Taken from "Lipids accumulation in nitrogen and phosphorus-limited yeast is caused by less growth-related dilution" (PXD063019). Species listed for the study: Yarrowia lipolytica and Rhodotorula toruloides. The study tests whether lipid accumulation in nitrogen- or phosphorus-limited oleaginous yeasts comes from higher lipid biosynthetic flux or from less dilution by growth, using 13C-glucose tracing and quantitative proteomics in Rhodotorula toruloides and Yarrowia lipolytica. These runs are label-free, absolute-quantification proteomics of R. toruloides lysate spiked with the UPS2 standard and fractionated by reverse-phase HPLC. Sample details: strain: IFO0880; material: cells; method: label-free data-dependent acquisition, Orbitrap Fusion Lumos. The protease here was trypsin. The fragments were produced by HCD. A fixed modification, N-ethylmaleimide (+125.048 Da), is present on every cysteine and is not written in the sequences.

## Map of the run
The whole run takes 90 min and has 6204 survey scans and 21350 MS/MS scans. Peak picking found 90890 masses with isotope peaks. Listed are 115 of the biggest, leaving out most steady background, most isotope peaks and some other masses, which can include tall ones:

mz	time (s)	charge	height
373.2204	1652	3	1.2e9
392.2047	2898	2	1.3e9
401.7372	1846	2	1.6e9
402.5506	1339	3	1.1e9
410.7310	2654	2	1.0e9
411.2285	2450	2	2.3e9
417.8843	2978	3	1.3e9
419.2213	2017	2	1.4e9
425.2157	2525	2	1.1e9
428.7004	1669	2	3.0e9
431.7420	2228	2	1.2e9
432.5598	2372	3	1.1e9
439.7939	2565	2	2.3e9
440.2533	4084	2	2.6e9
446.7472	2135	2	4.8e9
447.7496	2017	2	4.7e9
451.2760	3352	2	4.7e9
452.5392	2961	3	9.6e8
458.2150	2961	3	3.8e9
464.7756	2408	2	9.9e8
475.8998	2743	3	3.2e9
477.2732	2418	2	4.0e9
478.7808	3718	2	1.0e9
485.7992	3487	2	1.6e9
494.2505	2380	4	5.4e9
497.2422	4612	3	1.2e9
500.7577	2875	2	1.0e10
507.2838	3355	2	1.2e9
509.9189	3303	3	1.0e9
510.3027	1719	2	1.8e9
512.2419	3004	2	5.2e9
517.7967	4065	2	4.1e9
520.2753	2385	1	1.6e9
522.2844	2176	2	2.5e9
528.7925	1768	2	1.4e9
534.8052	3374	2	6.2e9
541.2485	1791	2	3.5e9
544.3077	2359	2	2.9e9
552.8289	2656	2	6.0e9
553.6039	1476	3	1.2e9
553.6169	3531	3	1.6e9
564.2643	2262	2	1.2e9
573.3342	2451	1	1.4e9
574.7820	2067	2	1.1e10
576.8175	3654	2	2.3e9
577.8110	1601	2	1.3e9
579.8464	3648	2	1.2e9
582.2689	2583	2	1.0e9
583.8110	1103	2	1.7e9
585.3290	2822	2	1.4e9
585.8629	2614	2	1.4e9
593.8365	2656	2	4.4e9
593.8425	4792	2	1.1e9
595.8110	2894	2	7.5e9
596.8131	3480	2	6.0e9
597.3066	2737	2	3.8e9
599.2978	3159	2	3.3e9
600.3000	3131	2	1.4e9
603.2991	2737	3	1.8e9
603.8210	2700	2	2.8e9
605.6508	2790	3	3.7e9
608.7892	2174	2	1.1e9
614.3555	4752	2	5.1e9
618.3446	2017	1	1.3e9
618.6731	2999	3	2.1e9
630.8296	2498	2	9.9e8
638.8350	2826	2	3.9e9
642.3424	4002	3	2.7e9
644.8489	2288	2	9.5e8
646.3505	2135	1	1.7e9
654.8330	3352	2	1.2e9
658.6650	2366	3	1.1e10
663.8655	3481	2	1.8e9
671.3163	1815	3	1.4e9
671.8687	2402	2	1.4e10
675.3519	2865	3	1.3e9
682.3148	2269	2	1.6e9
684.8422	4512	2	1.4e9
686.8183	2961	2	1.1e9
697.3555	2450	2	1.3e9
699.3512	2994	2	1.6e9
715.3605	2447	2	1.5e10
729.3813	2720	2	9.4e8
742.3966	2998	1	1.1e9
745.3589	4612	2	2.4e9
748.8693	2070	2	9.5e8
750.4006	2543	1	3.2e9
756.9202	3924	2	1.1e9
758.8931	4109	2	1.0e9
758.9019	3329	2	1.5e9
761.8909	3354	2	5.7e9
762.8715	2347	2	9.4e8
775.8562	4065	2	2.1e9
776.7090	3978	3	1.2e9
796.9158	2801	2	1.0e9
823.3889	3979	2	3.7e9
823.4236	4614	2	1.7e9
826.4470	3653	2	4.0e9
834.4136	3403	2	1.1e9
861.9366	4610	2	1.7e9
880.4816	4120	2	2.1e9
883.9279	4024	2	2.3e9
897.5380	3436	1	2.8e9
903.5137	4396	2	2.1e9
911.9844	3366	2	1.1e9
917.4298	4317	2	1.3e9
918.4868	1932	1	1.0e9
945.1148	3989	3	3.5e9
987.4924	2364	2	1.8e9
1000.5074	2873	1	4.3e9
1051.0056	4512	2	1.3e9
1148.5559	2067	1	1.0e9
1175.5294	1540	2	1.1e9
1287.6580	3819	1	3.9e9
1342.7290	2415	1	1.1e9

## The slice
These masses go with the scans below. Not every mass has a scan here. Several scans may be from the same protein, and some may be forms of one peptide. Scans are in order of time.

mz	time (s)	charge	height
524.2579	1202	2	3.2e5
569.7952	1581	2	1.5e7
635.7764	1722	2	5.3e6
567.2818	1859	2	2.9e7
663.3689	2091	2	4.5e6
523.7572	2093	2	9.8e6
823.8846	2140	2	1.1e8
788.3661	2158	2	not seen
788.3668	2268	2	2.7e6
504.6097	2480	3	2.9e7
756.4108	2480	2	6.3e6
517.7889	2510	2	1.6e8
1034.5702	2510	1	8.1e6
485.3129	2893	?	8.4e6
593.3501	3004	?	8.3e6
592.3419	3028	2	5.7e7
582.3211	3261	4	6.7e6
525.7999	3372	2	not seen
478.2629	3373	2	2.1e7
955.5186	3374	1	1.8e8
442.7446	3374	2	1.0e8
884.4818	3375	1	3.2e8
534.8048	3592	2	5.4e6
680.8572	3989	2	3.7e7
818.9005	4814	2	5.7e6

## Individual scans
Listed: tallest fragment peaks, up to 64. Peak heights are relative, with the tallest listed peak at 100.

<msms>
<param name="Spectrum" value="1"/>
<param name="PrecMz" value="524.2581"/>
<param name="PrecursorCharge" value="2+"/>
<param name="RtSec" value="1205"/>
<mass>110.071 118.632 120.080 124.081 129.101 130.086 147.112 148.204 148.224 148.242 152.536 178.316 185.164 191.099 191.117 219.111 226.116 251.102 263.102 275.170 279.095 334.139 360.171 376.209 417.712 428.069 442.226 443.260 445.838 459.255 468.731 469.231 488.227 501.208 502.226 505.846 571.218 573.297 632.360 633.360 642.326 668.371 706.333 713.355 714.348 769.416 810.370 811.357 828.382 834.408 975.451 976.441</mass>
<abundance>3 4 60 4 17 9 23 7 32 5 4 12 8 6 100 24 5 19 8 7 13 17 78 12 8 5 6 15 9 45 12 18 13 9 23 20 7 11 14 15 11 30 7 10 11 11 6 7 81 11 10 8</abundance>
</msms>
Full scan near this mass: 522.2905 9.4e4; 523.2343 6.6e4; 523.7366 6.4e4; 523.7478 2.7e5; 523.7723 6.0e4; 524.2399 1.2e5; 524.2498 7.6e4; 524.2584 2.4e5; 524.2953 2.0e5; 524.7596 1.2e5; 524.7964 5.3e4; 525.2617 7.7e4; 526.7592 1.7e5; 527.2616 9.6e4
Assignment: DYTPQPAQK 0.99
Fragment matches:
* 129.101 = y1-H2O
* 130.086 = y1-NH3
* 147.112 = y1
* 251.102 = a2
* 275.170 = y2
* 279.095 = b2
* 376.209 = y7-H2O 2+
* 443.260 = y4
* 668.371 = y6
* 769.416 = y7

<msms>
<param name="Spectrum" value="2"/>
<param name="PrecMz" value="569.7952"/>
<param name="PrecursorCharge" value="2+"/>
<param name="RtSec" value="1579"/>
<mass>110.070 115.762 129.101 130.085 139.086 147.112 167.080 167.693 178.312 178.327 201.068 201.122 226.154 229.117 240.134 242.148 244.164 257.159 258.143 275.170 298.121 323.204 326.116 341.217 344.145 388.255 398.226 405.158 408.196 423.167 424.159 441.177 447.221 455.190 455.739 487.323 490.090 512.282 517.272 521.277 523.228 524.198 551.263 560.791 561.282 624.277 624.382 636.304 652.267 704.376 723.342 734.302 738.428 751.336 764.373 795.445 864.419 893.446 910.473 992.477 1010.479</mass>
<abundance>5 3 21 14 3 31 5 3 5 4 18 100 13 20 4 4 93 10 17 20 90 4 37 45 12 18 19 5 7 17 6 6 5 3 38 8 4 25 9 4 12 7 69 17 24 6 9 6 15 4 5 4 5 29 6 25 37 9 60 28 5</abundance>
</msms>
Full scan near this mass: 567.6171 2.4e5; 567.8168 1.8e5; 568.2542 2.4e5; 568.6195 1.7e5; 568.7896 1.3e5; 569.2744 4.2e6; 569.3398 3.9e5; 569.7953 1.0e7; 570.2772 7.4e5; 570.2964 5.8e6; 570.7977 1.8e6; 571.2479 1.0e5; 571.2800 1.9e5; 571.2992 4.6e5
Assignment: DLN(deam)GNHVIQK 0.99
Fragment matches:
* 110.070 = Imm-H
* 129.101 = y1-H2O
* 130.085 = y1-NH3
* 147.112 = y1
* 201.122 = a2
* 229.117 = b2
* 242.148 = internal IQ
* 257.159 = y2-H2O
* 258.143 = y2-NH3
* 275.170 = y2
* 341.217 = internal VIQ
* 344.145 = b3
* 388.255 = y3
* 398.226 = y7 2+
* 408.196 = internal GNHV
* 424.159 = internal N(deam)GNH
* 455.739 = y8 2+
* 487.323 = y4
* 512.282 = y9 2+
* 560.791 = precursor-H2O 2+
* 561.282 = precursor-NH3 2+
* 624.277 = a6
* 624.382 = y5
* 652.267 = b6
* 723.342 = a7
* 738.428 = y6
* 751.336 = b7
* 795.445 = y7
* 864.419 = b8
* 893.446 = y8-NH3
* 910.473 = y8
* 992.477 = b9

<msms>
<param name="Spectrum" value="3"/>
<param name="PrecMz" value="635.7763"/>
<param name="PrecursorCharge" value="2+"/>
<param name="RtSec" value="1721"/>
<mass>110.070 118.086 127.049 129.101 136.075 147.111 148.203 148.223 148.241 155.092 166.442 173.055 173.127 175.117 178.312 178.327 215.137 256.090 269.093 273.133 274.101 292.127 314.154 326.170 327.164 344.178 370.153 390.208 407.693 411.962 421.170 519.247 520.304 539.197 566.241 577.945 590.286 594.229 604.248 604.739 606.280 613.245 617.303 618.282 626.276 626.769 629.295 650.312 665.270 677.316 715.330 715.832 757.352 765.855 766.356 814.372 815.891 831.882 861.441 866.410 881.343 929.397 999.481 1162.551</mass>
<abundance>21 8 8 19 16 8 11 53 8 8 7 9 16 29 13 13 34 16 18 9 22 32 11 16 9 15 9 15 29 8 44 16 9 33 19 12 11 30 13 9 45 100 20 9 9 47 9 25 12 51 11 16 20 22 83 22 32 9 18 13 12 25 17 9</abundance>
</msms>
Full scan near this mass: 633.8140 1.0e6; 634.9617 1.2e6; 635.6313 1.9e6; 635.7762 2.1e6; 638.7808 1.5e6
Assignment: CIDHASESQR 0.99
Fragment matches:
* 110.070 = Imm-H
* 175.117 = y1
* 314.154 = a2
* 390.208 = y3
* 407.693 = y7 2+
* 519.247 = y4
* 594.229 = b4
* 606.280 = y5
* 626.769 = precursor-H2O 2+
* 665.270 = b5
* 677.316 = y6
* 814.372 = y7
* 881.343 = b7
* 929.397 = y8

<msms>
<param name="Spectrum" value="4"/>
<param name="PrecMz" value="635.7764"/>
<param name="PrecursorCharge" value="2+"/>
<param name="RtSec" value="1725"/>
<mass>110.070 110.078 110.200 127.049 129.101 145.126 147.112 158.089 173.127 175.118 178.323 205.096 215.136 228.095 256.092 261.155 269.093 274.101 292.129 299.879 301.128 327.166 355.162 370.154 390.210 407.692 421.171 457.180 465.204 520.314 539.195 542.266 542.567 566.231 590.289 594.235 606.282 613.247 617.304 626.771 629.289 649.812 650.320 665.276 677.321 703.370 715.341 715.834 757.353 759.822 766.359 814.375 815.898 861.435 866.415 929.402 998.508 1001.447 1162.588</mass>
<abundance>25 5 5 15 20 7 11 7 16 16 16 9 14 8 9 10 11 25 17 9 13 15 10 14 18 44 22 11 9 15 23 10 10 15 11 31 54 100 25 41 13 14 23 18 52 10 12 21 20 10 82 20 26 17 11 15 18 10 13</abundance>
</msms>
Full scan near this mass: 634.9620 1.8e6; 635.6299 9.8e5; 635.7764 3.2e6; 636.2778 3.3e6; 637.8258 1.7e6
The same precursor as scan 3 and at about the same time. Shared peaks include that scan's b5, y1, y3, y5, y6, y7, y7 2+ and y8.
Assignment: CIDHASESQR 0.99
Fragment matches:
* 110.070 = Imm-H
* 175.118 = y1
* 390.210 = y3
* 407.692 = y7 2+
* 457.180 = b3
* 465.204 = y8 2+
* 594.235 = b4
* 606.282 = y5
* 626.771 = precursor-H2O 2+
* 665.276 = b5
* 677.321 = y6
* 814.375 = y7
* 929.402 = y8
Looks chimeric with: GDTVTMHYHGTLASNGNK, 3+, precursor 634.96. Ions: y1 147.112, y2 261.155, b3 274.101, y6 590.289, y7 703.370, y9 861.435

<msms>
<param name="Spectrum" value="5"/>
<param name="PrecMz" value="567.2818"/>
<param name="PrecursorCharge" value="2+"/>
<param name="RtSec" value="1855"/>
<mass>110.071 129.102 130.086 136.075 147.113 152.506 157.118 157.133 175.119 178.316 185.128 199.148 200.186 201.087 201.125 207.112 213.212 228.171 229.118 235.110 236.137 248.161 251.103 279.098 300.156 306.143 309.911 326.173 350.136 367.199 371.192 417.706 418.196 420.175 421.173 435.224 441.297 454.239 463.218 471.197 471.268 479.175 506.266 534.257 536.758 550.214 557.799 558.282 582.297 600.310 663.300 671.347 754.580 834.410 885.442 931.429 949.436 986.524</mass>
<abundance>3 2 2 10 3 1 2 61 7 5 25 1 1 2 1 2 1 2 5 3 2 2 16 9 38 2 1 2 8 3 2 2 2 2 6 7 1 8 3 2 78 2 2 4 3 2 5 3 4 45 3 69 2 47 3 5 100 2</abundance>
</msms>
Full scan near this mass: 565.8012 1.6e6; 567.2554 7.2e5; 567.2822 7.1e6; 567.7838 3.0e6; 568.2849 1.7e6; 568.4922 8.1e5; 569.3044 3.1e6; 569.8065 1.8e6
Assignment: ALDYAEPAQR 0.99
Fragment matches:
* 136.075 = Imm-Y
* 157.133 = a2
* 175.119 = y1
* 185.128 = b2
* 201.087 = internal AE
* 201.125 = internal LD-CO
* 207.112 = internal YA-CO
* 229.118 = internal LD
* 235.110 = internal YA
* 251.103 = internal DY-CO
* 279.098 = internal DY
* 300.156 = b3
* 350.136 = internal DYA
* 417.706 = y7 2+
* 435.224 = a4
* 454.239 = y4-NH3
* 463.218 = b4
* 471.268 = y4
* 479.175 = internal DYAE
* 534.257 = b5
* 558.282 = precursor-H2O 2+
* 582.297 = y5-H2O
* 600.310 = y5
* 663.300 = b6
* 671.347 = y6
* 834.410 = y7
* 931.429 = y8-H2O
* 949.436 = y8

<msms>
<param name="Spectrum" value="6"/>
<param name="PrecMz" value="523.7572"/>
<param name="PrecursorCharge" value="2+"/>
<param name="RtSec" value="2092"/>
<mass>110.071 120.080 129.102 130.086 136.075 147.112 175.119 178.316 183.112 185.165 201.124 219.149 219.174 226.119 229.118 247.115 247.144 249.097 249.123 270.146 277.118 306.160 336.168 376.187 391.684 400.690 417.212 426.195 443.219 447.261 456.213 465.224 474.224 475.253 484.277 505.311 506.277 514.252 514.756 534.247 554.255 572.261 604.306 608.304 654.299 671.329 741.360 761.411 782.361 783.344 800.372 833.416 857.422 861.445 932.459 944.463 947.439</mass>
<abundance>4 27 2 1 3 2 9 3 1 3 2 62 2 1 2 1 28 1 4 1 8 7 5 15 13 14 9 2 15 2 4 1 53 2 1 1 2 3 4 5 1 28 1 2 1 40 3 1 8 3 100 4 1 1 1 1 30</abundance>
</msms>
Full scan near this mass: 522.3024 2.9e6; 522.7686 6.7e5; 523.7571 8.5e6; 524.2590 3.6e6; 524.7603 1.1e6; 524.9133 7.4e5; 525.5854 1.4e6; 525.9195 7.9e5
Assignment: VFEVEHMR 0.99
Fragment matches:
* 110.071 = Imm-H
* 120.080 = Imm-F
* 175.119 = y1
* 201.124 = internal EV-CO
* 219.149 = a2
* 229.118 = internal EV
* 247.144 = b2
* 249.123 = internal FE-CO
* 277.118 = internal FE
* 306.160 = y2
* 336.168 = y5 2+
* 376.187 = b3
* 391.684 = y6-H2O 2+
* 400.690 = y6 2+
* 426.195 = y3-NH3
* 443.219 = y3
* 447.261 = a4
* 465.224 = y7-H2O 2+
* 474.224 = y7 2+
* 475.253 = b4
* 514.756 = precursor-H2O 2+
* 554.255 = y4-H2O
* 572.261 = y4
* 654.299 = y5-NH3
* 671.329 = y5
* 741.360 = b6
* 782.361 = y6-H2O
* 783.344 = y6-NH3
* 800.372 = y6
* 947.439 = y7

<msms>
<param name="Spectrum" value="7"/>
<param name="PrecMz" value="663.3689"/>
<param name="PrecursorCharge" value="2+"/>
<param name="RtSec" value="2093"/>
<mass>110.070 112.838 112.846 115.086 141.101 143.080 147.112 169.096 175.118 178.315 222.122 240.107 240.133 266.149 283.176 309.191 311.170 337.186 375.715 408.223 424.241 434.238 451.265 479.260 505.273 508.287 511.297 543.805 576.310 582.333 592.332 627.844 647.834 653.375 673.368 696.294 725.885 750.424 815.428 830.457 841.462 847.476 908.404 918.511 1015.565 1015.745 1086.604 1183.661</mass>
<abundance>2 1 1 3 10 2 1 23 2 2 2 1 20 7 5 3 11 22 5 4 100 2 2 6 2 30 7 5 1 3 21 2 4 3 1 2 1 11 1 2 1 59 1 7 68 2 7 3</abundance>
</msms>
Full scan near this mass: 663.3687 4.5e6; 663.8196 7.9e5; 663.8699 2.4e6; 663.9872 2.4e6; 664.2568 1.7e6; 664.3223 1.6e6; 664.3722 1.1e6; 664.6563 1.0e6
Assignment: AAPAPAPPAAPAPAR 0.99
Fragment matches:
* 115.086 = a2
* 141.101 = internal AP-CO
* 143.080 = b2
* 169.096 = internal AP
* 175.118 = y1
* 222.122 = b3-H2O
* 240.133 = b3
* 266.149 = internal PAP
* 283.176 = a4
* 311.170 = b4
* 337.186 = internal APAP
* 375.715 = y8 2+
* 408.223 = b5
* 424.241 = y9 2+
* 434.238 = internal PAPAP
* 451.265 = a6
* 479.260 = b6
* 505.273 = internal PAPPAA
* 508.287 = y11 2+
* 511.297 = y5
* 543.805 = y12 2+
* 576.310 = b7
* 582.333 = y6
* 592.332 = y13 2+
* 627.844 = y14 2+
* 653.375 = y7
* 673.368 = b8
* 750.424 = y8
* 847.476 = y9
* 918.511 = y10
* 1015.565 = y11
* 1086.604 = y12
* 1183.661 = y13

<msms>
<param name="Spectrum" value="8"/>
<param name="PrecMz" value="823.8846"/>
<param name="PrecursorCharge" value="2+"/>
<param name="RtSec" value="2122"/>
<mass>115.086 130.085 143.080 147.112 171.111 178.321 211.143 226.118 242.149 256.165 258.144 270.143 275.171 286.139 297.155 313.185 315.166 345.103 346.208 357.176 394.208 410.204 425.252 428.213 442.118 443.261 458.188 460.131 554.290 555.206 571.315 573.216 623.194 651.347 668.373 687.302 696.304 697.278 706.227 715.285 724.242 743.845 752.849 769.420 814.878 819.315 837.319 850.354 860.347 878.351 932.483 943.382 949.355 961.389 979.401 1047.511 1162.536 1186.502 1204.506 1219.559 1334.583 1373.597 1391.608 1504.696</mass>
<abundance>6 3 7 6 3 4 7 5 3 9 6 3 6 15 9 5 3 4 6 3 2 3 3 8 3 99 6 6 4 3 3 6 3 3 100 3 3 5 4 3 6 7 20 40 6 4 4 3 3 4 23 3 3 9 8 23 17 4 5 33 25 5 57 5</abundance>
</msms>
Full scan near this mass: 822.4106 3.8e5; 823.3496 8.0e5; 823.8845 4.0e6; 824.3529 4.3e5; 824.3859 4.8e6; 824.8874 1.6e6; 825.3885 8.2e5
Relative to scan 1, the neutral mass is about 599.25 Da heavier. Shared peaks include scan 1's y1, y2, y4, y6 and y7. Shifted by that mass: that scan's b2 to 878.351 (b9 here).
Assignment: AALGDGDDYTPQPAQK 0.99
Fragment matches:
* 115.086 = a2
* 130.085 = y1-NH3
* 143.080 = b2
* 147.112 = y1
* 171.111 = internal LG
* 226.118 = internal PQ
* 242.149 = internal ALG
* 256.165 = b3
* 258.144 = y2-NH3
* 275.171 = y2
* 286.139 = internal LGD
* 297.155 = internal QPA
* 313.185 = b4
* 345.103 = internal GDGD
* 346.208 = y3
* 357.176 = internal ALGD
* 394.208 = internal PQPA
* 410.204 = b5-H2O
* 425.252 = y4-H2O
* 428.213 = b5
* 443.261 = y4
* 554.290 = y5-NH3
* 571.315 = y5
* 651.347 = y6-NH3
* 668.373 = y6
* 687.302 = y13-H2O 2+
* 696.304 = y13 2+
* 697.278 = b8-H2O
* 715.285 = b8
* 743.845 = y14-H2O 2+
* 752.849 = y14 2+
* 769.420 = y7
* 814.878 = precursor-H2O 2+
* 850.354 = a9
* 860.347 = b9-H2O
* 878.351 = b9
* 932.483 = y8
* 961.389 = b10-H2O
* 979.401 = b10
* 1047.511 = y9
* 1162.536 = y10
* 1186.502 = b12-H2O
* 1204.506 = b12
* 1219.559 = y11
* 1334.583 = y12
* 1373.597 = y13-H2O
* 1391.608 = y13
* 1504.696 = y14

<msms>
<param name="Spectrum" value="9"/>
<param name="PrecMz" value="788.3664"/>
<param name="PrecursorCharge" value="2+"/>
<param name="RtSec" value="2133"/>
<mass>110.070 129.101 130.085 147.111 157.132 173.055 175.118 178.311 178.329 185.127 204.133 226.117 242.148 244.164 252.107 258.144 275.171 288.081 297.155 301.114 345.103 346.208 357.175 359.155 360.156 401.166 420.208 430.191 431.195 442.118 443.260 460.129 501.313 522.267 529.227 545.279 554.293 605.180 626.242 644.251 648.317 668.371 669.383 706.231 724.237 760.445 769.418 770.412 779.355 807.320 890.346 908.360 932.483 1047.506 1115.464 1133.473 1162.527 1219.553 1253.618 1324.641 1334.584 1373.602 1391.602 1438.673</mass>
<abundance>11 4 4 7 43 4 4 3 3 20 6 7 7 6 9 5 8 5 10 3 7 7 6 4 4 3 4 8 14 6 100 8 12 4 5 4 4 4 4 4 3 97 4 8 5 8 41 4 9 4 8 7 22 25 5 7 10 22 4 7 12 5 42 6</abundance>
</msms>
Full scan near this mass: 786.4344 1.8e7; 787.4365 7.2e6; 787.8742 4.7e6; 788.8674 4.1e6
Against scan 8, this peptide measures about 71.04 Da lighter. Shared peaks include scan 8's y6, y7, y8, y9, y10, y11, y12 and y13. Moved by the same mass: that scan's b3 to 185.127 (b2 here), b4 to 242.148 (b3 here), b5 to 357.175 (b4 here), b8 to 644.251 (b7 here), b9 to 807.320 (b8 here).
Assignment: ALGDGDDYTPQPAQK 0.99
Fragment matches:
* 129.101 = y1-H2O
* 130.085 = y1-NH3
* 147.111 = y1
* 157.132 = a2
* 173.055 = internal GD
* 185.127 = b2
* 226.117 = internal PQ
* 242.148 = b3
* 258.144 = y2-NH3
* 275.171 = y2
* 288.081 = internal DGD
* 297.155 = internal QPA
* 345.103 = internal GDGD
* 346.208 = y3
* 357.175 = b4
* 443.260 = y4
* 522.267 = internal PQPAQ
* 529.227 = b6
* 554.293 = y5-NH3
* 626.242 = b7-H2O
* 644.251 = b7
* 668.371 = y6
* 769.418 = y7
* 779.355 = precursor-H2O 2+
* 807.320 = b8
* 890.346 = b9-H2O
* 908.360 = b9
* 932.483 = y8
* 1047.506 = y9
* 1115.464 = b11-H2O
* 1133.473 = b11
* 1162.527 = y10
* 1219.553 = y11
* 1334.584 = y12
* 1373.602 = y13-H2O
* 1391.602 = y13

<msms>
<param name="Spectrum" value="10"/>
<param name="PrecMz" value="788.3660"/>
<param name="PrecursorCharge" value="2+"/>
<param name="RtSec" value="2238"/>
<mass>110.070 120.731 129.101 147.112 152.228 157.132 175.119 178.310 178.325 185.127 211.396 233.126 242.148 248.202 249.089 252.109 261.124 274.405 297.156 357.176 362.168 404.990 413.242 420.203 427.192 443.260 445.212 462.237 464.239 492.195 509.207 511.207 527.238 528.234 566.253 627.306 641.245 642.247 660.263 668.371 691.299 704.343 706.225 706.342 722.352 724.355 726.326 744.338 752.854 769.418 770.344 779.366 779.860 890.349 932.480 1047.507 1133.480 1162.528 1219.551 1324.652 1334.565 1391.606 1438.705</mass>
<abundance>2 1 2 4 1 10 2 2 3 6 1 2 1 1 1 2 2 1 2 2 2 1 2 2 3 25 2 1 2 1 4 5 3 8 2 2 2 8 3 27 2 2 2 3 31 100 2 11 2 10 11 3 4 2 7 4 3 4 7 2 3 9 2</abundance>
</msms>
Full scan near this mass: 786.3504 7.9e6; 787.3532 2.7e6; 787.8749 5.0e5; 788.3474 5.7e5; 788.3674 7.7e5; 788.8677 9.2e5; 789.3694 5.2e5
Same precursor as scan 9, but 2 min later. Shared peaks include scan 9's y6, y7, y8, y9, y10, y11, y12 and y13.
Assignment: ALGDGDDYTPQPAQK 0.99
Fragment matches:
* 129.101 = y1-H2O
* 147.112 = y1
* 157.132 = a2
* 185.127 = b2
* 242.148 = b3
* 297.156 = internal QPA
* 357.176 = b4
* 362.168 = internal YTP
* 443.260 = y4
* 511.207 = b6-H2O
* 668.371 = y6
* 744.338 = y14-NH3 2+
* 752.854 = y14 2+
* 769.418 = y7
* 779.366 = precursor-H2O 2+
* 779.860 = precursor-NH3 2+
* 890.349 = b9-H2O
* 932.480 = y8
* 1047.507 = y9
* 1133.480 = b11
* 1162.528 = y10
* 1219.551 = y11
* 1334.565 = y12
* 1391.606 = y13

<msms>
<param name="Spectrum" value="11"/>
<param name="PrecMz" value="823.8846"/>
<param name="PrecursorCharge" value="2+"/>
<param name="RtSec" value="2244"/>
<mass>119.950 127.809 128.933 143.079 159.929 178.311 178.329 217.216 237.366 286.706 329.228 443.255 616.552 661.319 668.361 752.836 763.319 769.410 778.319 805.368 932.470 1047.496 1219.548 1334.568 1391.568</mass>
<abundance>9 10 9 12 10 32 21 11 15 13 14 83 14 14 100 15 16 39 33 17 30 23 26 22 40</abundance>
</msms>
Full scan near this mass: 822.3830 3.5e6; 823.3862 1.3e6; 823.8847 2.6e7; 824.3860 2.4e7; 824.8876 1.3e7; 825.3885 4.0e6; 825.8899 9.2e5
Same precursor as scan 8, but 2 min later. Recurring here: scan 8's y4, y6, y7, y8, y9, y11, y12 and y14 2+.
Assignment: AALGDGDDYTPQPAQK 0.99
Fragment matches:
* 143.079 = b2
* 443.255 = y4
* 668.361 = y6
* 752.836 = y14 2+
* 769.410 = y7
* 932.470 = y8
* 1047.496 = y9
* 1219.548 = y11
* 1334.568 = y12

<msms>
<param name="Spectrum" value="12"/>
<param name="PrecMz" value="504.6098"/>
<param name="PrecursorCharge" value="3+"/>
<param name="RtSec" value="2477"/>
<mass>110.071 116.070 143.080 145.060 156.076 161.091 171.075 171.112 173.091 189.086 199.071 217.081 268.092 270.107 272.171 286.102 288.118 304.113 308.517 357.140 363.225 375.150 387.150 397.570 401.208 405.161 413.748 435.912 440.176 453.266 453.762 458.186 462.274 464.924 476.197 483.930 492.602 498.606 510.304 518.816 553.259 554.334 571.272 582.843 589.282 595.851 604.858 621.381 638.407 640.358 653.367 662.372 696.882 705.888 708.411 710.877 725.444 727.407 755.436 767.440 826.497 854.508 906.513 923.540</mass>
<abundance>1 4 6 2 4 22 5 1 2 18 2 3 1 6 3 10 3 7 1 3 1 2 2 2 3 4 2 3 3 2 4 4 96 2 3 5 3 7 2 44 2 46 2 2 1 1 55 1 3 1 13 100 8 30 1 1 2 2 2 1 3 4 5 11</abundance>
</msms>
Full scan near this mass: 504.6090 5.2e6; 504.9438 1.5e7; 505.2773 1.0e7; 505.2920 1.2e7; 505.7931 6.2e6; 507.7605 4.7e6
Assignment: TSDTALPTSPIRPR 0.99
Fragment matches:
* 161.091 = a2
* 171.075 = b2-H2O
* 173.091 = internal TA
* 189.086 = b2
* 199.071 = internal DT-H2O
* 217.081 = internal DT
* 270.107 = internal DTA-H2O
* 272.171 = y2
* 286.102 = b3-H2O
* 288.118 = internal DTA
* 304.113 = b3
* 363.225 = y6 2+
* 375.150 = internal SDTA
* 387.150 = b4-H2O
* 405.161 = b4
* 413.748 = y7 2+
* 453.266 = y8-H2O 2+
* 453.762 = y8-NH3 2+
* 458.186 = b5-H2O
* 462.274 = y8 2+
* 476.197 = b5
* 498.606 = precursor-H2O 3+
* 510.304 = y9-NH3 2+
* 518.816 = y9 2+
* 554.334 = y10 2+
* 571.272 = b6-H2O
* 589.282 = b6
* 595.851 = y11-H2O 2+
* 604.858 = y11 2+
* 621.381 = y5-NH3
* 638.407 = y5
* 653.367 = y12-H2O 2+
* 662.372 = y12 2+
* 696.882 = y13-H2O 2+
* 705.888 = y13 2+
* 708.411 = y6-NH3
* 725.444 = y6
* 906.513 = y8-NH3
* 923.540 = y8

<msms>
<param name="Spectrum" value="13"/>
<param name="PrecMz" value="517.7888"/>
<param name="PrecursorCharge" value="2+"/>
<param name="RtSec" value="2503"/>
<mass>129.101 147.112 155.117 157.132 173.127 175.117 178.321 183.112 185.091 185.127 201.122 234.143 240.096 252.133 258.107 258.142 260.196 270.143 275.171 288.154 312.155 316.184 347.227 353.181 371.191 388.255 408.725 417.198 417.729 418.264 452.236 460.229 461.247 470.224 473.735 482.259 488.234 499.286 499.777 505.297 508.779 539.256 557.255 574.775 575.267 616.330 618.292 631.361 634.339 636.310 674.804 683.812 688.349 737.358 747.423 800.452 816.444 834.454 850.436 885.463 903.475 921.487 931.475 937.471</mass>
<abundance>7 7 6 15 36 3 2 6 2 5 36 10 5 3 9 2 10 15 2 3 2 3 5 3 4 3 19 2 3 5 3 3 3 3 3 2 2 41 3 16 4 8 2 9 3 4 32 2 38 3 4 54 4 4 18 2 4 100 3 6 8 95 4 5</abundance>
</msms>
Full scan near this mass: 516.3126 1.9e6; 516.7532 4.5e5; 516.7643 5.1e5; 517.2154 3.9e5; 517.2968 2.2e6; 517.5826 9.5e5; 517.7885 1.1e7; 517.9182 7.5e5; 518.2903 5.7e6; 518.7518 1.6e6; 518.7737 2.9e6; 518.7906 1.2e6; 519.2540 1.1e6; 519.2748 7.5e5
Assignment: ISSLESAISK 0.99
Fragment matches:
* 129.101 = y1-H2O
* 147.112 = y1
* 157.132 = internal AI-CO
* 173.127 = a2
* 183.112 = b2-H2O
* 185.127 = internal AI
* 201.122 = b2
* 234.143 = y2
* 270.143 = b3-H2O
* 288.154 = b3
* 347.227 = y3
* 408.725 = y8-H2O 2+
* 417.198 = internal SSLE
* 417.729 = y8 2+
* 418.264 = y4
* 452.236 = y9-H2O 2+
* 461.247 = y9 2+
* 505.297 = y5
* 508.779 = precursor-H2O 2+
* 616.330 = y6-H2O
* 634.339 = y6
* 688.349 = b7
* 747.423 = y7
* 816.444 = y8-H2O
* 834.454 = y8
* 903.475 = y9-H2O
* 921.487 = y9

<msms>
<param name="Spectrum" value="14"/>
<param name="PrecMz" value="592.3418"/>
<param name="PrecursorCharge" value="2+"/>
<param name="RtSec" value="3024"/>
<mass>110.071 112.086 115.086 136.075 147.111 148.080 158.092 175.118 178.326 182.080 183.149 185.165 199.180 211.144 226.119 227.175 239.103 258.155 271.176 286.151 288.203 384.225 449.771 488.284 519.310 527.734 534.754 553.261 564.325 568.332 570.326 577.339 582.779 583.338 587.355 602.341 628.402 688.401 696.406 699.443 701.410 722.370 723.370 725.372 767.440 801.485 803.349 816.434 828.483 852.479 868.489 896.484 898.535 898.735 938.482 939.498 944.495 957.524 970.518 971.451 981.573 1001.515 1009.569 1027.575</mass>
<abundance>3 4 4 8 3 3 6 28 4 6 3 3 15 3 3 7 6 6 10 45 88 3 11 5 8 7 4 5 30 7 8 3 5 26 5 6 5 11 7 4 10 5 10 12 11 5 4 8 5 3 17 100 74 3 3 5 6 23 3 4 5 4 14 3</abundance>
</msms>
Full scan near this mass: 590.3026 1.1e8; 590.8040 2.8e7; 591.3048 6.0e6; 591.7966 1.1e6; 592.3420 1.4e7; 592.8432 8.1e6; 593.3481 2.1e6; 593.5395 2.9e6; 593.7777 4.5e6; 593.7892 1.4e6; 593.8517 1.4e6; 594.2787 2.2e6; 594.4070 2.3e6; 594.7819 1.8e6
Assignment: (ac)-SRPLTVAELR 0.99
Fragment matches:
* 112.086 = Imm-R-NH3
* 158.092 = y1-NH3
* 175.118 = y1
* 183.149 = internal PL-CO
* 211.144 = internal PL
* 258.155 = a2
* 271.176 = y2-NH3
* 286.151 = b2
* 288.203 = y2
* 384.225 = b7 2+
* 449.771 = y8 2+
* 488.284 = y4
* 519.310 = y9-NH3 2+
* 570.326 = y5-NH3
* 583.338 = precursor-H2O 2+
* 587.355 = y5
* 688.401 = y6
* 696.406 = b6
* 767.440 = b7
* 801.485 = y7
* 868.489 = a8
* 896.484 = b8
* 898.535 = y8
* 981.573 = a9
* 1009.569 = b9

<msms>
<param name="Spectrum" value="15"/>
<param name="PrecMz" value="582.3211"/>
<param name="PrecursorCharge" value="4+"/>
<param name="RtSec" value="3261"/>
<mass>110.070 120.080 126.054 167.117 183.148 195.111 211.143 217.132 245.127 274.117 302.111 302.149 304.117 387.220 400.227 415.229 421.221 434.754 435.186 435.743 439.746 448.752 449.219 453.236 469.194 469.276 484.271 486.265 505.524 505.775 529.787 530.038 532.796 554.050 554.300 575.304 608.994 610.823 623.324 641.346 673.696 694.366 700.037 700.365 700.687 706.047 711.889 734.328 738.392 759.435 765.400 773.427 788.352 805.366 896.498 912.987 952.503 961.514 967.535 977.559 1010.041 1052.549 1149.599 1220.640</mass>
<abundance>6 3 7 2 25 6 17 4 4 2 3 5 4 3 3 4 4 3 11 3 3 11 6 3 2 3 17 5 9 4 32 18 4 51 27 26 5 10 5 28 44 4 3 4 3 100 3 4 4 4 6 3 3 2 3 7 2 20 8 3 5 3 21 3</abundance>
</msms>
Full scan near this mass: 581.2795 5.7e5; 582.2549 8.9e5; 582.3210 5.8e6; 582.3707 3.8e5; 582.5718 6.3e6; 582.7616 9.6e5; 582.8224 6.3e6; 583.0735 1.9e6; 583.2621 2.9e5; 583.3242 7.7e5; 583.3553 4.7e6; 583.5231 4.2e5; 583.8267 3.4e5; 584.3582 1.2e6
Assignment: LPPPPPVLASHAPSSLAAHAGPNK 0.99
Fragment matches:
* 110.070 = Imm-H
* 167.117 = internal PP-CO
* 183.148 = a2
* 195.111 = internal PP
* 211.143 = b2
* 415.229 = y4
* 439.746 = y9 2+
* 453.236 = y14 3+
* 486.265 = y5
* 505.524 = y21 4+
* 505.775 = y21 4+ 13C
* 529.787 = y22 4+
* 530.038 = y22 4+ 13C
* 554.050 = y23 4+
* 554.300 = y23 4+ 13C
* 575.304 = y12 2+
* 608.994 = y19 3+
* 610.823 = y13 2+
* 623.324 = y6
* 641.346 = y20 3+
* 673.696 = y21 3+
* 694.366 = y7
* 706.047 = y22 3+
* 738.392 = y23 3+
* 765.400 = y8
* 912.987 = y19 2+
* 952.503 = y20-H2O 2+
* 961.514 = y20 2+
* 1010.041 = y21 2+
* 1052.549 = y11
* 1149.599 = y12
* 1220.640 = y13

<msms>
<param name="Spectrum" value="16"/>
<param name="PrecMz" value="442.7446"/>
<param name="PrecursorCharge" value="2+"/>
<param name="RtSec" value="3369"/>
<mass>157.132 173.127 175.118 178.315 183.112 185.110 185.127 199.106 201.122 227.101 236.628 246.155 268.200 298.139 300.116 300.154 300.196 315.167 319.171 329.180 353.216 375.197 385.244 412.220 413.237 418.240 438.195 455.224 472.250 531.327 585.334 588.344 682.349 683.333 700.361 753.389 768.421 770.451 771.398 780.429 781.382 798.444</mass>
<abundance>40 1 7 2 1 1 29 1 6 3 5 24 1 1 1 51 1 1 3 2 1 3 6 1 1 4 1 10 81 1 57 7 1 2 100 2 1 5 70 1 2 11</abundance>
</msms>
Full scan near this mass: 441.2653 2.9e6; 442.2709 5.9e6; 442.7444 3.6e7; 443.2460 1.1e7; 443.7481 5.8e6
Assignment: IADLPEAR 0.99
Fragment matches:
* 157.132 = a2
* 175.118 = y1
* 185.127 = b2
* 199.106 = internal PE-CO
* 227.101 = internal PE
* 236.628 = y4 2+
* 246.155 = y2
* 298.139 = internal PEA
* 300.154 = b3
* 375.197 = y3
* 385.244 = a4
* 413.237 = b4
* 455.224 = y4-NH3
* 472.250 = y4
* 585.334 = y5
* 682.349 = y6-H2O
* 683.333 = y6-NH3
* 700.361 = y6
* 753.389 = y7-H2O
* 771.398 = y7

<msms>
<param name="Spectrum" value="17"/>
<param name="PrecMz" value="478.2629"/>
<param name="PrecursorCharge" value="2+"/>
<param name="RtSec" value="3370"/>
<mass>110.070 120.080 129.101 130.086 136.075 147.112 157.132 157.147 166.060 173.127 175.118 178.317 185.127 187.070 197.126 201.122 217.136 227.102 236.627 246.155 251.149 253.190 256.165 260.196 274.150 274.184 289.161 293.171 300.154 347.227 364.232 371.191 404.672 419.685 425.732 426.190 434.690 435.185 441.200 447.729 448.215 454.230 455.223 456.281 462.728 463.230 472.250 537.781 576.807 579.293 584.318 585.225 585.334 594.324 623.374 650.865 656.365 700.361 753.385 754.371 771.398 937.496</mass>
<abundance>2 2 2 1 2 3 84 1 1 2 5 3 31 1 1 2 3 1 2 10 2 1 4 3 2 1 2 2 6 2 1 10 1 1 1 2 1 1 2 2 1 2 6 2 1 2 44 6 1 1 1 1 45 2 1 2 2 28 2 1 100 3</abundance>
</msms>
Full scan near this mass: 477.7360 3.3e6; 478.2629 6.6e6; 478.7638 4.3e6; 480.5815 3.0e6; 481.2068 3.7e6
Against scan 16, the neutral mass is about 71.04 Da heavier. The two peak together, so the shorter may have broken off the longer in the ion source. Shared peaks include that scan's y1, y2, y4, y4 2+, y5, y6 and y7. Moved by the same mass: that scan's b2 to 256.165 (b3 here), b3 to 371.191 (b4 here).
Assignment: AIADLPEAR 0.99
Fragment matches:
* 157.132 = a2
* 175.118 = y1
* 185.127 = b2
* 187.070 = internal AD
* 227.102 = internal PE
* 236.627 = y4 2+
* 246.155 = y2
* 256.165 = b3
* 293.171 = y5 2+
* 300.154 = internal IAD
* 371.191 = b4
* 455.223 = y4-NH3
* 472.250 = y4
* 585.334 = y5
* 700.361 = y6
* 753.385 = y7-H2O
* 754.371 = y7-NH3
* 771.398 = y7

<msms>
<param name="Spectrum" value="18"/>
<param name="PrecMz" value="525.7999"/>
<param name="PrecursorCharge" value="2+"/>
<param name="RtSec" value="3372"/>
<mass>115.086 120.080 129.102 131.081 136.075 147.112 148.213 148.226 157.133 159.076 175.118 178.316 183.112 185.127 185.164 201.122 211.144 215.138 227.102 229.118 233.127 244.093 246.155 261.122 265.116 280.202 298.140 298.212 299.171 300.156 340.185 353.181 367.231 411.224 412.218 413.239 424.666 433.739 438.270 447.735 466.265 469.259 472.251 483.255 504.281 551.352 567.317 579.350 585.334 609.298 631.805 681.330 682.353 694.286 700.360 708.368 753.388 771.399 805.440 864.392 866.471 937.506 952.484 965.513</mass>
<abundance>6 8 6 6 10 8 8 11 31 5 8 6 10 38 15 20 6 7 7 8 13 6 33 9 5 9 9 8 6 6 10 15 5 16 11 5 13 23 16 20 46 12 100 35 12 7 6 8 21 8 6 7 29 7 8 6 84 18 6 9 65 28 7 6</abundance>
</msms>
Relative to scan 17, the neutral mass is about 95.07 Da heavier. The peaks in common include scan 17's y1, y2, y4 and y5. Shifted by that mass: that scan's b4 to 466.265 (b5 here), y7 to 866.471 (y8 here).
Assignment: LAIAD(-h2o)LPEAR 0.90
Fragment matches:
* 157.133 = a2
* 175.118 = y1
* 185.127 = b2
* 211.144 = internal LP
* 227.102 = internal PE
* 246.155 = y2
* 280.202 = b3-H2O
* 298.140 = internal PEA
* 298.212 = b3
* 340.185 = internal LPE
* 353.181 = internal AIAD(-h2o)
* 411.224 = internal LPEA
* 433.739 = y8 2+
* 438.270 = a5
* 466.265 = b5
* 469.259 = y9 2+
* 472.251 = y4
* 551.352 = a6
* 567.317 = y5-H2O
* 579.350 = b6
* 585.334 = y5
* 682.353 = y6
* 753.388 = y7
* 805.440 = b8
* 866.471 = y8
* 937.506 = y9

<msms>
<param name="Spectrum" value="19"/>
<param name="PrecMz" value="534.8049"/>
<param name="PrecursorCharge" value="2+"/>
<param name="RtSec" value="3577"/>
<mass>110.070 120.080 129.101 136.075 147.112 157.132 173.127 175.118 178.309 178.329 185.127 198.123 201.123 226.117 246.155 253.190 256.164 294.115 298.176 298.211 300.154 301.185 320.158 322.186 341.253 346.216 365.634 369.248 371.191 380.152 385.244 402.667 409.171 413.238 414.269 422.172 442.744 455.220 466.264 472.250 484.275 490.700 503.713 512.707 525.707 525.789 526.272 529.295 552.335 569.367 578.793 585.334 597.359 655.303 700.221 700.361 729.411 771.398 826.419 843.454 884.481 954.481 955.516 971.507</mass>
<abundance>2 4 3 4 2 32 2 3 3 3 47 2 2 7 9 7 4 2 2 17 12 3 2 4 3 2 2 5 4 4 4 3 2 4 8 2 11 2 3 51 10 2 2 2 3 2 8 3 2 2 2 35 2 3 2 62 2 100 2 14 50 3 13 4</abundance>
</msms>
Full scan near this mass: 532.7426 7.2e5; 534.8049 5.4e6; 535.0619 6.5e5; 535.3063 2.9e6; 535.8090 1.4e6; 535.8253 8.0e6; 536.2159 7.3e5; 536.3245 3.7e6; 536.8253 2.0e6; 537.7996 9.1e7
Compared with scan 18, this peptide measures about 18.01 Da heavier. Recurring here: scan 18's b2, b3, y1, y2, y4 and y5. Shifted by that mass: that scan's b5 to 484.275, b6 to 597.359, y6 to 700.361, y7 to 771.398, y8 to 884.481.
Assignment: LAIADLPEAR 0.99
Fragment matches:
* 157.132 = a2
* 175.118 = y1
* 185.127 = b2
* 246.155 = y2
* 256.164 = internal AIA
* 298.211 = b3
* 300.154 = internal IAD
* 341.253 = a4
* 369.248 = b4
* 371.191 = internal AIAD
* 413.238 = internal IADL
* 442.744 = y8 2+
* 455.220 = y4-NH3
* 466.264 = b5-H2O
* 472.250 = y4
* 484.275 = b5
* 569.367 = a6
* 585.334 = y5
* 597.359 = b6
* 700.361 = y6
* 771.398 = y7
* 884.481 = y8
* 955.516 = y9

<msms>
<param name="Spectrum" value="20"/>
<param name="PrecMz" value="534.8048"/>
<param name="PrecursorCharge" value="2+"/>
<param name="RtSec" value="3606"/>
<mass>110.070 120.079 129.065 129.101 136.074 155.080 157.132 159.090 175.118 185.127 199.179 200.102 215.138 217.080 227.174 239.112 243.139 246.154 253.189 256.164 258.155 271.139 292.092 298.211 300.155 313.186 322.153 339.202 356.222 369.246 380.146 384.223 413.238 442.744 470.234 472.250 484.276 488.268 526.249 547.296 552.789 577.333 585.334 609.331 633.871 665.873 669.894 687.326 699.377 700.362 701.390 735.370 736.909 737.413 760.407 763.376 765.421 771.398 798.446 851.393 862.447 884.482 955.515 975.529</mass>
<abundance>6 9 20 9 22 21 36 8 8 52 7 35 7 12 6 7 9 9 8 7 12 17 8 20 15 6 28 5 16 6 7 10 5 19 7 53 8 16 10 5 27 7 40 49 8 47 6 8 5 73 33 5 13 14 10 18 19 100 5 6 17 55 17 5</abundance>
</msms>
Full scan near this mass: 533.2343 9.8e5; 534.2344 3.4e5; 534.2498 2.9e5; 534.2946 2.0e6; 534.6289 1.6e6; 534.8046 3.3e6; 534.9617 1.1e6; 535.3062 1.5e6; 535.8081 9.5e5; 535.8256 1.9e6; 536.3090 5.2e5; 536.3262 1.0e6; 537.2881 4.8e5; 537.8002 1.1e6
The same precursor as scan 19 and at about the same time. Recurring here: scan 19's y2, y4, y5, y6, y7, y8, y8 2+ and y9.
Assignment: LAIADLPEAR 0.99
Fragment matches:
* 157.132 = a2
* 175.118 = y1
* 185.127 = b2
* 246.154 = y2
* 256.164 = internal AIA
* 298.211 = b3
* 300.155 = internal IAD
* 369.246 = b4
* 413.238 = internal IADL
* 442.744 = y8 2+
* 472.250 = y4
* 484.276 = b5
* 585.334 = y5
* 700.362 = y6
* 771.398 = y7
* 884.482 = y8
* 955.515 = y9

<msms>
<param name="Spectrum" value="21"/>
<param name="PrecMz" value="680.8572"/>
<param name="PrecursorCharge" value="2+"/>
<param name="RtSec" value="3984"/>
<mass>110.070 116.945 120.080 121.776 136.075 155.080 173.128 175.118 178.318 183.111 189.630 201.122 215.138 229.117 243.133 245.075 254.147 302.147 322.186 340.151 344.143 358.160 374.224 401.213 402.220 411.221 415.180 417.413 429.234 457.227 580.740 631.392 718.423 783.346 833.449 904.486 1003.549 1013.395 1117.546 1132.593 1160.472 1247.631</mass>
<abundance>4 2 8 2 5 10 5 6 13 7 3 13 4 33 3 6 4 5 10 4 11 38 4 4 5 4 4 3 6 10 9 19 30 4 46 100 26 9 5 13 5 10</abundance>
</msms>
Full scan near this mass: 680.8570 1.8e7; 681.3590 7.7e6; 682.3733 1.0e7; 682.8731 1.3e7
Assignment: LDEVADSPLVFR 0.99
Fragment matches:
* 120.080 = Imm-F
* 175.118 = y1
* 201.122 = a2
* 229.117 = b2
* 245.075 = internal DE
* 322.186 = y2
* 340.151 = b3-H2O
* 344.143 = internal DEV
* 358.160 = b3
* 415.180 = internal DEVA
* 429.234 = a4
* 457.227 = b4
* 631.392 = y5
* 718.423 = y6
* 833.449 = y7
* 904.486 = y8
* 1003.549 = y9
* 1132.593 = y10
* 1247.631 = y11

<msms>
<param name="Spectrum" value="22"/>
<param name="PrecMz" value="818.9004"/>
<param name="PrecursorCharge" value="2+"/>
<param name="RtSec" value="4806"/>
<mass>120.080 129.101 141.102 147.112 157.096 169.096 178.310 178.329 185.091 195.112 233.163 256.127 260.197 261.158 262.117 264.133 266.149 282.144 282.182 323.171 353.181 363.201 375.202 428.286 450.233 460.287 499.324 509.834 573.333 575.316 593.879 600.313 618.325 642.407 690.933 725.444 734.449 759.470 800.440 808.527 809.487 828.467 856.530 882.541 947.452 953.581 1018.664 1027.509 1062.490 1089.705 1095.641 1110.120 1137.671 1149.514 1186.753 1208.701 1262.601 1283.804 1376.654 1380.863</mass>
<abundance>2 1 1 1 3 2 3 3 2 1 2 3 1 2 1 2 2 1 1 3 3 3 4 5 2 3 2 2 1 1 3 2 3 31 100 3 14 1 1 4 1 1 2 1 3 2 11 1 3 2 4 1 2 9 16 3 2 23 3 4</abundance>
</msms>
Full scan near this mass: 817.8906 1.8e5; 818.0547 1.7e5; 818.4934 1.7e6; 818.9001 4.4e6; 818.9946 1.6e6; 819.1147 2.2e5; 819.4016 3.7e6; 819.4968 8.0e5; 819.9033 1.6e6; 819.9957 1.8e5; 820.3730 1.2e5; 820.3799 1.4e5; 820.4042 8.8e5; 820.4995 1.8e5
Assignment: IFNLSDEGWDAITR 0.90
Fragment matches:
* 120.080 = Imm-F
* 233.163 = a2
* 261.158 = b2
* 375.202 = b3
* 460.287 = y4
* 575.316 = b5
* 947.452 = y8
* 1062.490 = b9
* 1149.514 = y10
* 1262.601 = y11
* 1376.654 = y12

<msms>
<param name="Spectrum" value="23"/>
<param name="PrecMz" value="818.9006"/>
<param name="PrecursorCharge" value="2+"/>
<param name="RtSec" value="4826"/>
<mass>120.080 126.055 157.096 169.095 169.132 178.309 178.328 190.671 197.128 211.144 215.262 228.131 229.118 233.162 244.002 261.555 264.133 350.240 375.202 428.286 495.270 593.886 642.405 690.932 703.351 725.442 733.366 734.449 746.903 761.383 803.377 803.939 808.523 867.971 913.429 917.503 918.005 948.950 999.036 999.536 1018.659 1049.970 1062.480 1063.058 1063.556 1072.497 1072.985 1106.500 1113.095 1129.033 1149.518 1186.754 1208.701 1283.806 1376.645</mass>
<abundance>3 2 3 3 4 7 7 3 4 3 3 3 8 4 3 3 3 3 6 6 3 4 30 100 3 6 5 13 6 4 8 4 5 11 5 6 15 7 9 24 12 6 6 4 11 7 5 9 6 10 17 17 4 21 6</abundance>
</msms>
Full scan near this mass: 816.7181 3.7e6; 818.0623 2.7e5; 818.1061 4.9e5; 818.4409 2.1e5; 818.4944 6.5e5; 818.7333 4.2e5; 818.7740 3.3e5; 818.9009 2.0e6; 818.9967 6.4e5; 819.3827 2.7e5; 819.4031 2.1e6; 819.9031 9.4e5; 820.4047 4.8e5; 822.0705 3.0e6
Same precursor as scan 22 and at about the same time. The peaks in common include scan 22's b3, b9, y10 and y12.
Assignment: IFNLSDEGWDAITR 0.90
Fragment matches:
* 120.080 = Imm-F
* 233.162 = a2
* 375.202 = b3
* 761.383 = y6
* 1062.480 = b9
* 1149.518 = y10
* 1376.645 = y12

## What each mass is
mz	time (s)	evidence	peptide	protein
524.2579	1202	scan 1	DYTPQPAQK	BY PROTMAP: gi|472583004|gb|EMS20666.1| Hyaluronan/mRNA-binding protein [Rhodosporidium toruloides NP11] gi|647396661|emb|CDR39100.1| RHTO0S04e01288g1_1 [Rhodosporidium toruloides] (A0A0K3CKW4)
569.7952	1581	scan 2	DLN(deam)GNHVIQK	FGENESH: predicted gene_6.231 protein (A0A0K3CET5)
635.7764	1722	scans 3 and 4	CIDHASESQR	FGENESH: predicted gene_6.231 protein (A0A0K3CET5)
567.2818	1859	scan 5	ALDYAEPAQR	FGENESH: predicted gene_6.231 protein (A0A0K3CET5)
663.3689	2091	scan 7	AAPAPAPPAAPAPAR	BY PROTMAP: gi|472583004|gb|EMS20666.1| Hyaluronan/mRNA-binding protein [Rhodosporidium toruloides NP11] gi|647396661|emb|CDR39100.1| RHTO0S04e01288g1_1 [Rhodosporidium toruloides] (A0A0K3CKW4)
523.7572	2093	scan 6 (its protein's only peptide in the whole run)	VFEVEHMR	Ribosome assembly factor mrt4 (A0A061AP37) (rests on one peptide)
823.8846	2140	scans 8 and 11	AALGDGDDYTPQPAQK	BY PROTMAP: gi|472583004|gb|EMS20666.1| Hyaluronan/mRNA-binding protein [Rhodosporidium toruloides NP11] gi|647396661|emb|CDR39100.1| RHTO0S04e01288g1_1 [Rhodosporidium toruloides] (A0A0K3CKW4)
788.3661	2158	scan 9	ALGDGDDYTPQPAQK	BY PROTMAP: gi|472583004|gb|EMS20666.1| Hyaluronan/mRNA-binding protein [Rhodosporidium toruloides NP11] gi|647396661|emb|CDR39100.1| RHTO0S04e01288g1_1 [Rhodosporidium toruloides] (A0A0K3CKW4)
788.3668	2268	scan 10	ALGDGDDYTPQPAQK	BY PROTMAP: gi|472583004|gb|EMS20666.1| Hyaluronan/mRNA-binding protein [Rhodosporidium toruloides NP11] gi|647396661|emb|CDR39100.1| RHTO0S04e01288g1_1 [Rhodosporidium toruloides] (A0A0K3CKW4)
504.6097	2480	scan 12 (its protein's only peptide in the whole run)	TSDTALPTSPIRPR	Proteophosphoglycan ppg4 (A0A2T0AF23) (rests on one peptide)
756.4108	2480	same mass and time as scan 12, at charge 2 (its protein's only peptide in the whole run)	TSDTALPTSPIRPR	Proteophosphoglycan ppg4 (A0A2T0AF23) (rests on one peptide)
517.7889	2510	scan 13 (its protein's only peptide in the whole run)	ISSLESAISK	Uncharacterized protein (A0A0K3CUW2) (rests on one peptide)
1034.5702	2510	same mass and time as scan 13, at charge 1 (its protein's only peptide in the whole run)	ISSLESAISK	Uncharacterized protein (A0A0K3CUW2) (rests on one peptide)
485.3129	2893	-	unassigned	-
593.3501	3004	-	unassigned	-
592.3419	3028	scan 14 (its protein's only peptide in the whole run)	(ac)-SRPLTVAELR	Double-strand siRNA ribonuclease (A0A0K3CH02) (rests on one peptide)
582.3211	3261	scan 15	LPPPPPVLASHAPSSLAAHAGPNK	non-specific serine/threonine protein kinase (A0A0K3CEV0)
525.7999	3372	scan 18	LAIAD(-h2o)LPEAR	BY PROTMAP: gi|472583004|gb|EMS20666.1| Hyaluronan/mRNA-binding protein [Rhodosporidium toruloides NP11] gi|647396661|emb|CDR39100.1| RHTO0S04e01288g1_1 [Rhodosporidium toruloides] (A0A0K3CKW4)
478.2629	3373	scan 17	AIADLPEAR	BY PROTMAP: gi|472583004|gb|EMS20666.1| Hyaluronan/mRNA-binding protein [Rhodosporidium toruloides NP11] gi|647396661|emb|CDR39100.1| RHTO0S04e01288g1_1 [Rhodosporidium toruloides] (A0A0K3CKW4)
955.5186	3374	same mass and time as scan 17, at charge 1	AIADLPEAR	BY PROTMAP: gi|472583004|gb|EMS20666.1| Hyaluronan/mRNA-binding protein [Rhodosporidium toruloides NP11] gi|647396661|emb|CDR39100.1| RHTO0S04e01288g1_1 [Rhodosporidium toruloides] (A0A0K3CKW4)
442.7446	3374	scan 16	IADLPEAR	BY PROTMAP: gi|472583004|gb|EMS20666.1| Hyaluronan/mRNA-binding protein [Rhodosporidium toruloides NP11] gi|647396661|emb|CDR39100.1| RHTO0S04e01288g1_1 [Rhodosporidium toruloides] (A0A0K3CKW4)
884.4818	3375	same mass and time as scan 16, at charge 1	IADLPEAR	BY PROTMAP: gi|472583004|gb|EMS20666.1| Hyaluronan/mRNA-binding protein [Rhodosporidium toruloides NP11] gi|647396661|emb|CDR39100.1| RHTO0S04e01288g1_1 [Rhodosporidium toruloides] (A0A0K3CKW4)
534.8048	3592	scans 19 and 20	LAIADLPEAR	BY PROTMAP: gi|472583004|gb|EMS20666.1| Hyaluronan/mRNA-binding protein [Rhodosporidium toruloides NP11] gi|647396661|emb|CDR39100.1| RHTO0S04e01288g1_1 [Rhodosporidium toruloides] (A0A0K3CKW4)
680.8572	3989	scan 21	LDEVADSPLVFR	non-specific serine/threonine protein kinase (A0A0K3CEV0)
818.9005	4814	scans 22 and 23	IFNLSDEGWDAITR	non-specific serine/threonine protein kinase (A0A0K3CEV0)

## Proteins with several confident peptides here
- Scans 1, 7, 8, 9, 10, 11, 16, 17, 18, 19 and 20: 7 peptides of BY PROTMAP: gi|472583004|gb|EMS20666.1| Hyaluronan/mRNA-binding protein [Rhodosporidium toruloides NP11] gi|647396661|emb|CDR39100.1| RHTO0S04e01288g1_1 [Rhodosporidium toruloides] (FGENESH: predicted gene_9.307, A0A0K3CKW4). These scans cover residues 10-40 and 202-211 of its 326 residues.
- Scans 2, 3, 4 and 5: 3 peptides of FGENESH: predicted gene_6.231 protein (FGENESH: predicted gene_6.231, A0A0K3CET5). These scans cover residues 521-530, 567-576 and 677-686 of its 858 residues.
- Scans 15, 21, 22 and 23: 3 peptides of non-specific serine/threonine protein kinase (FGENESH: predicted gene_6.251, A0A0K3CEV0). These scans cover residues 15-38, 407-418 and 512-525 of its 651 residues.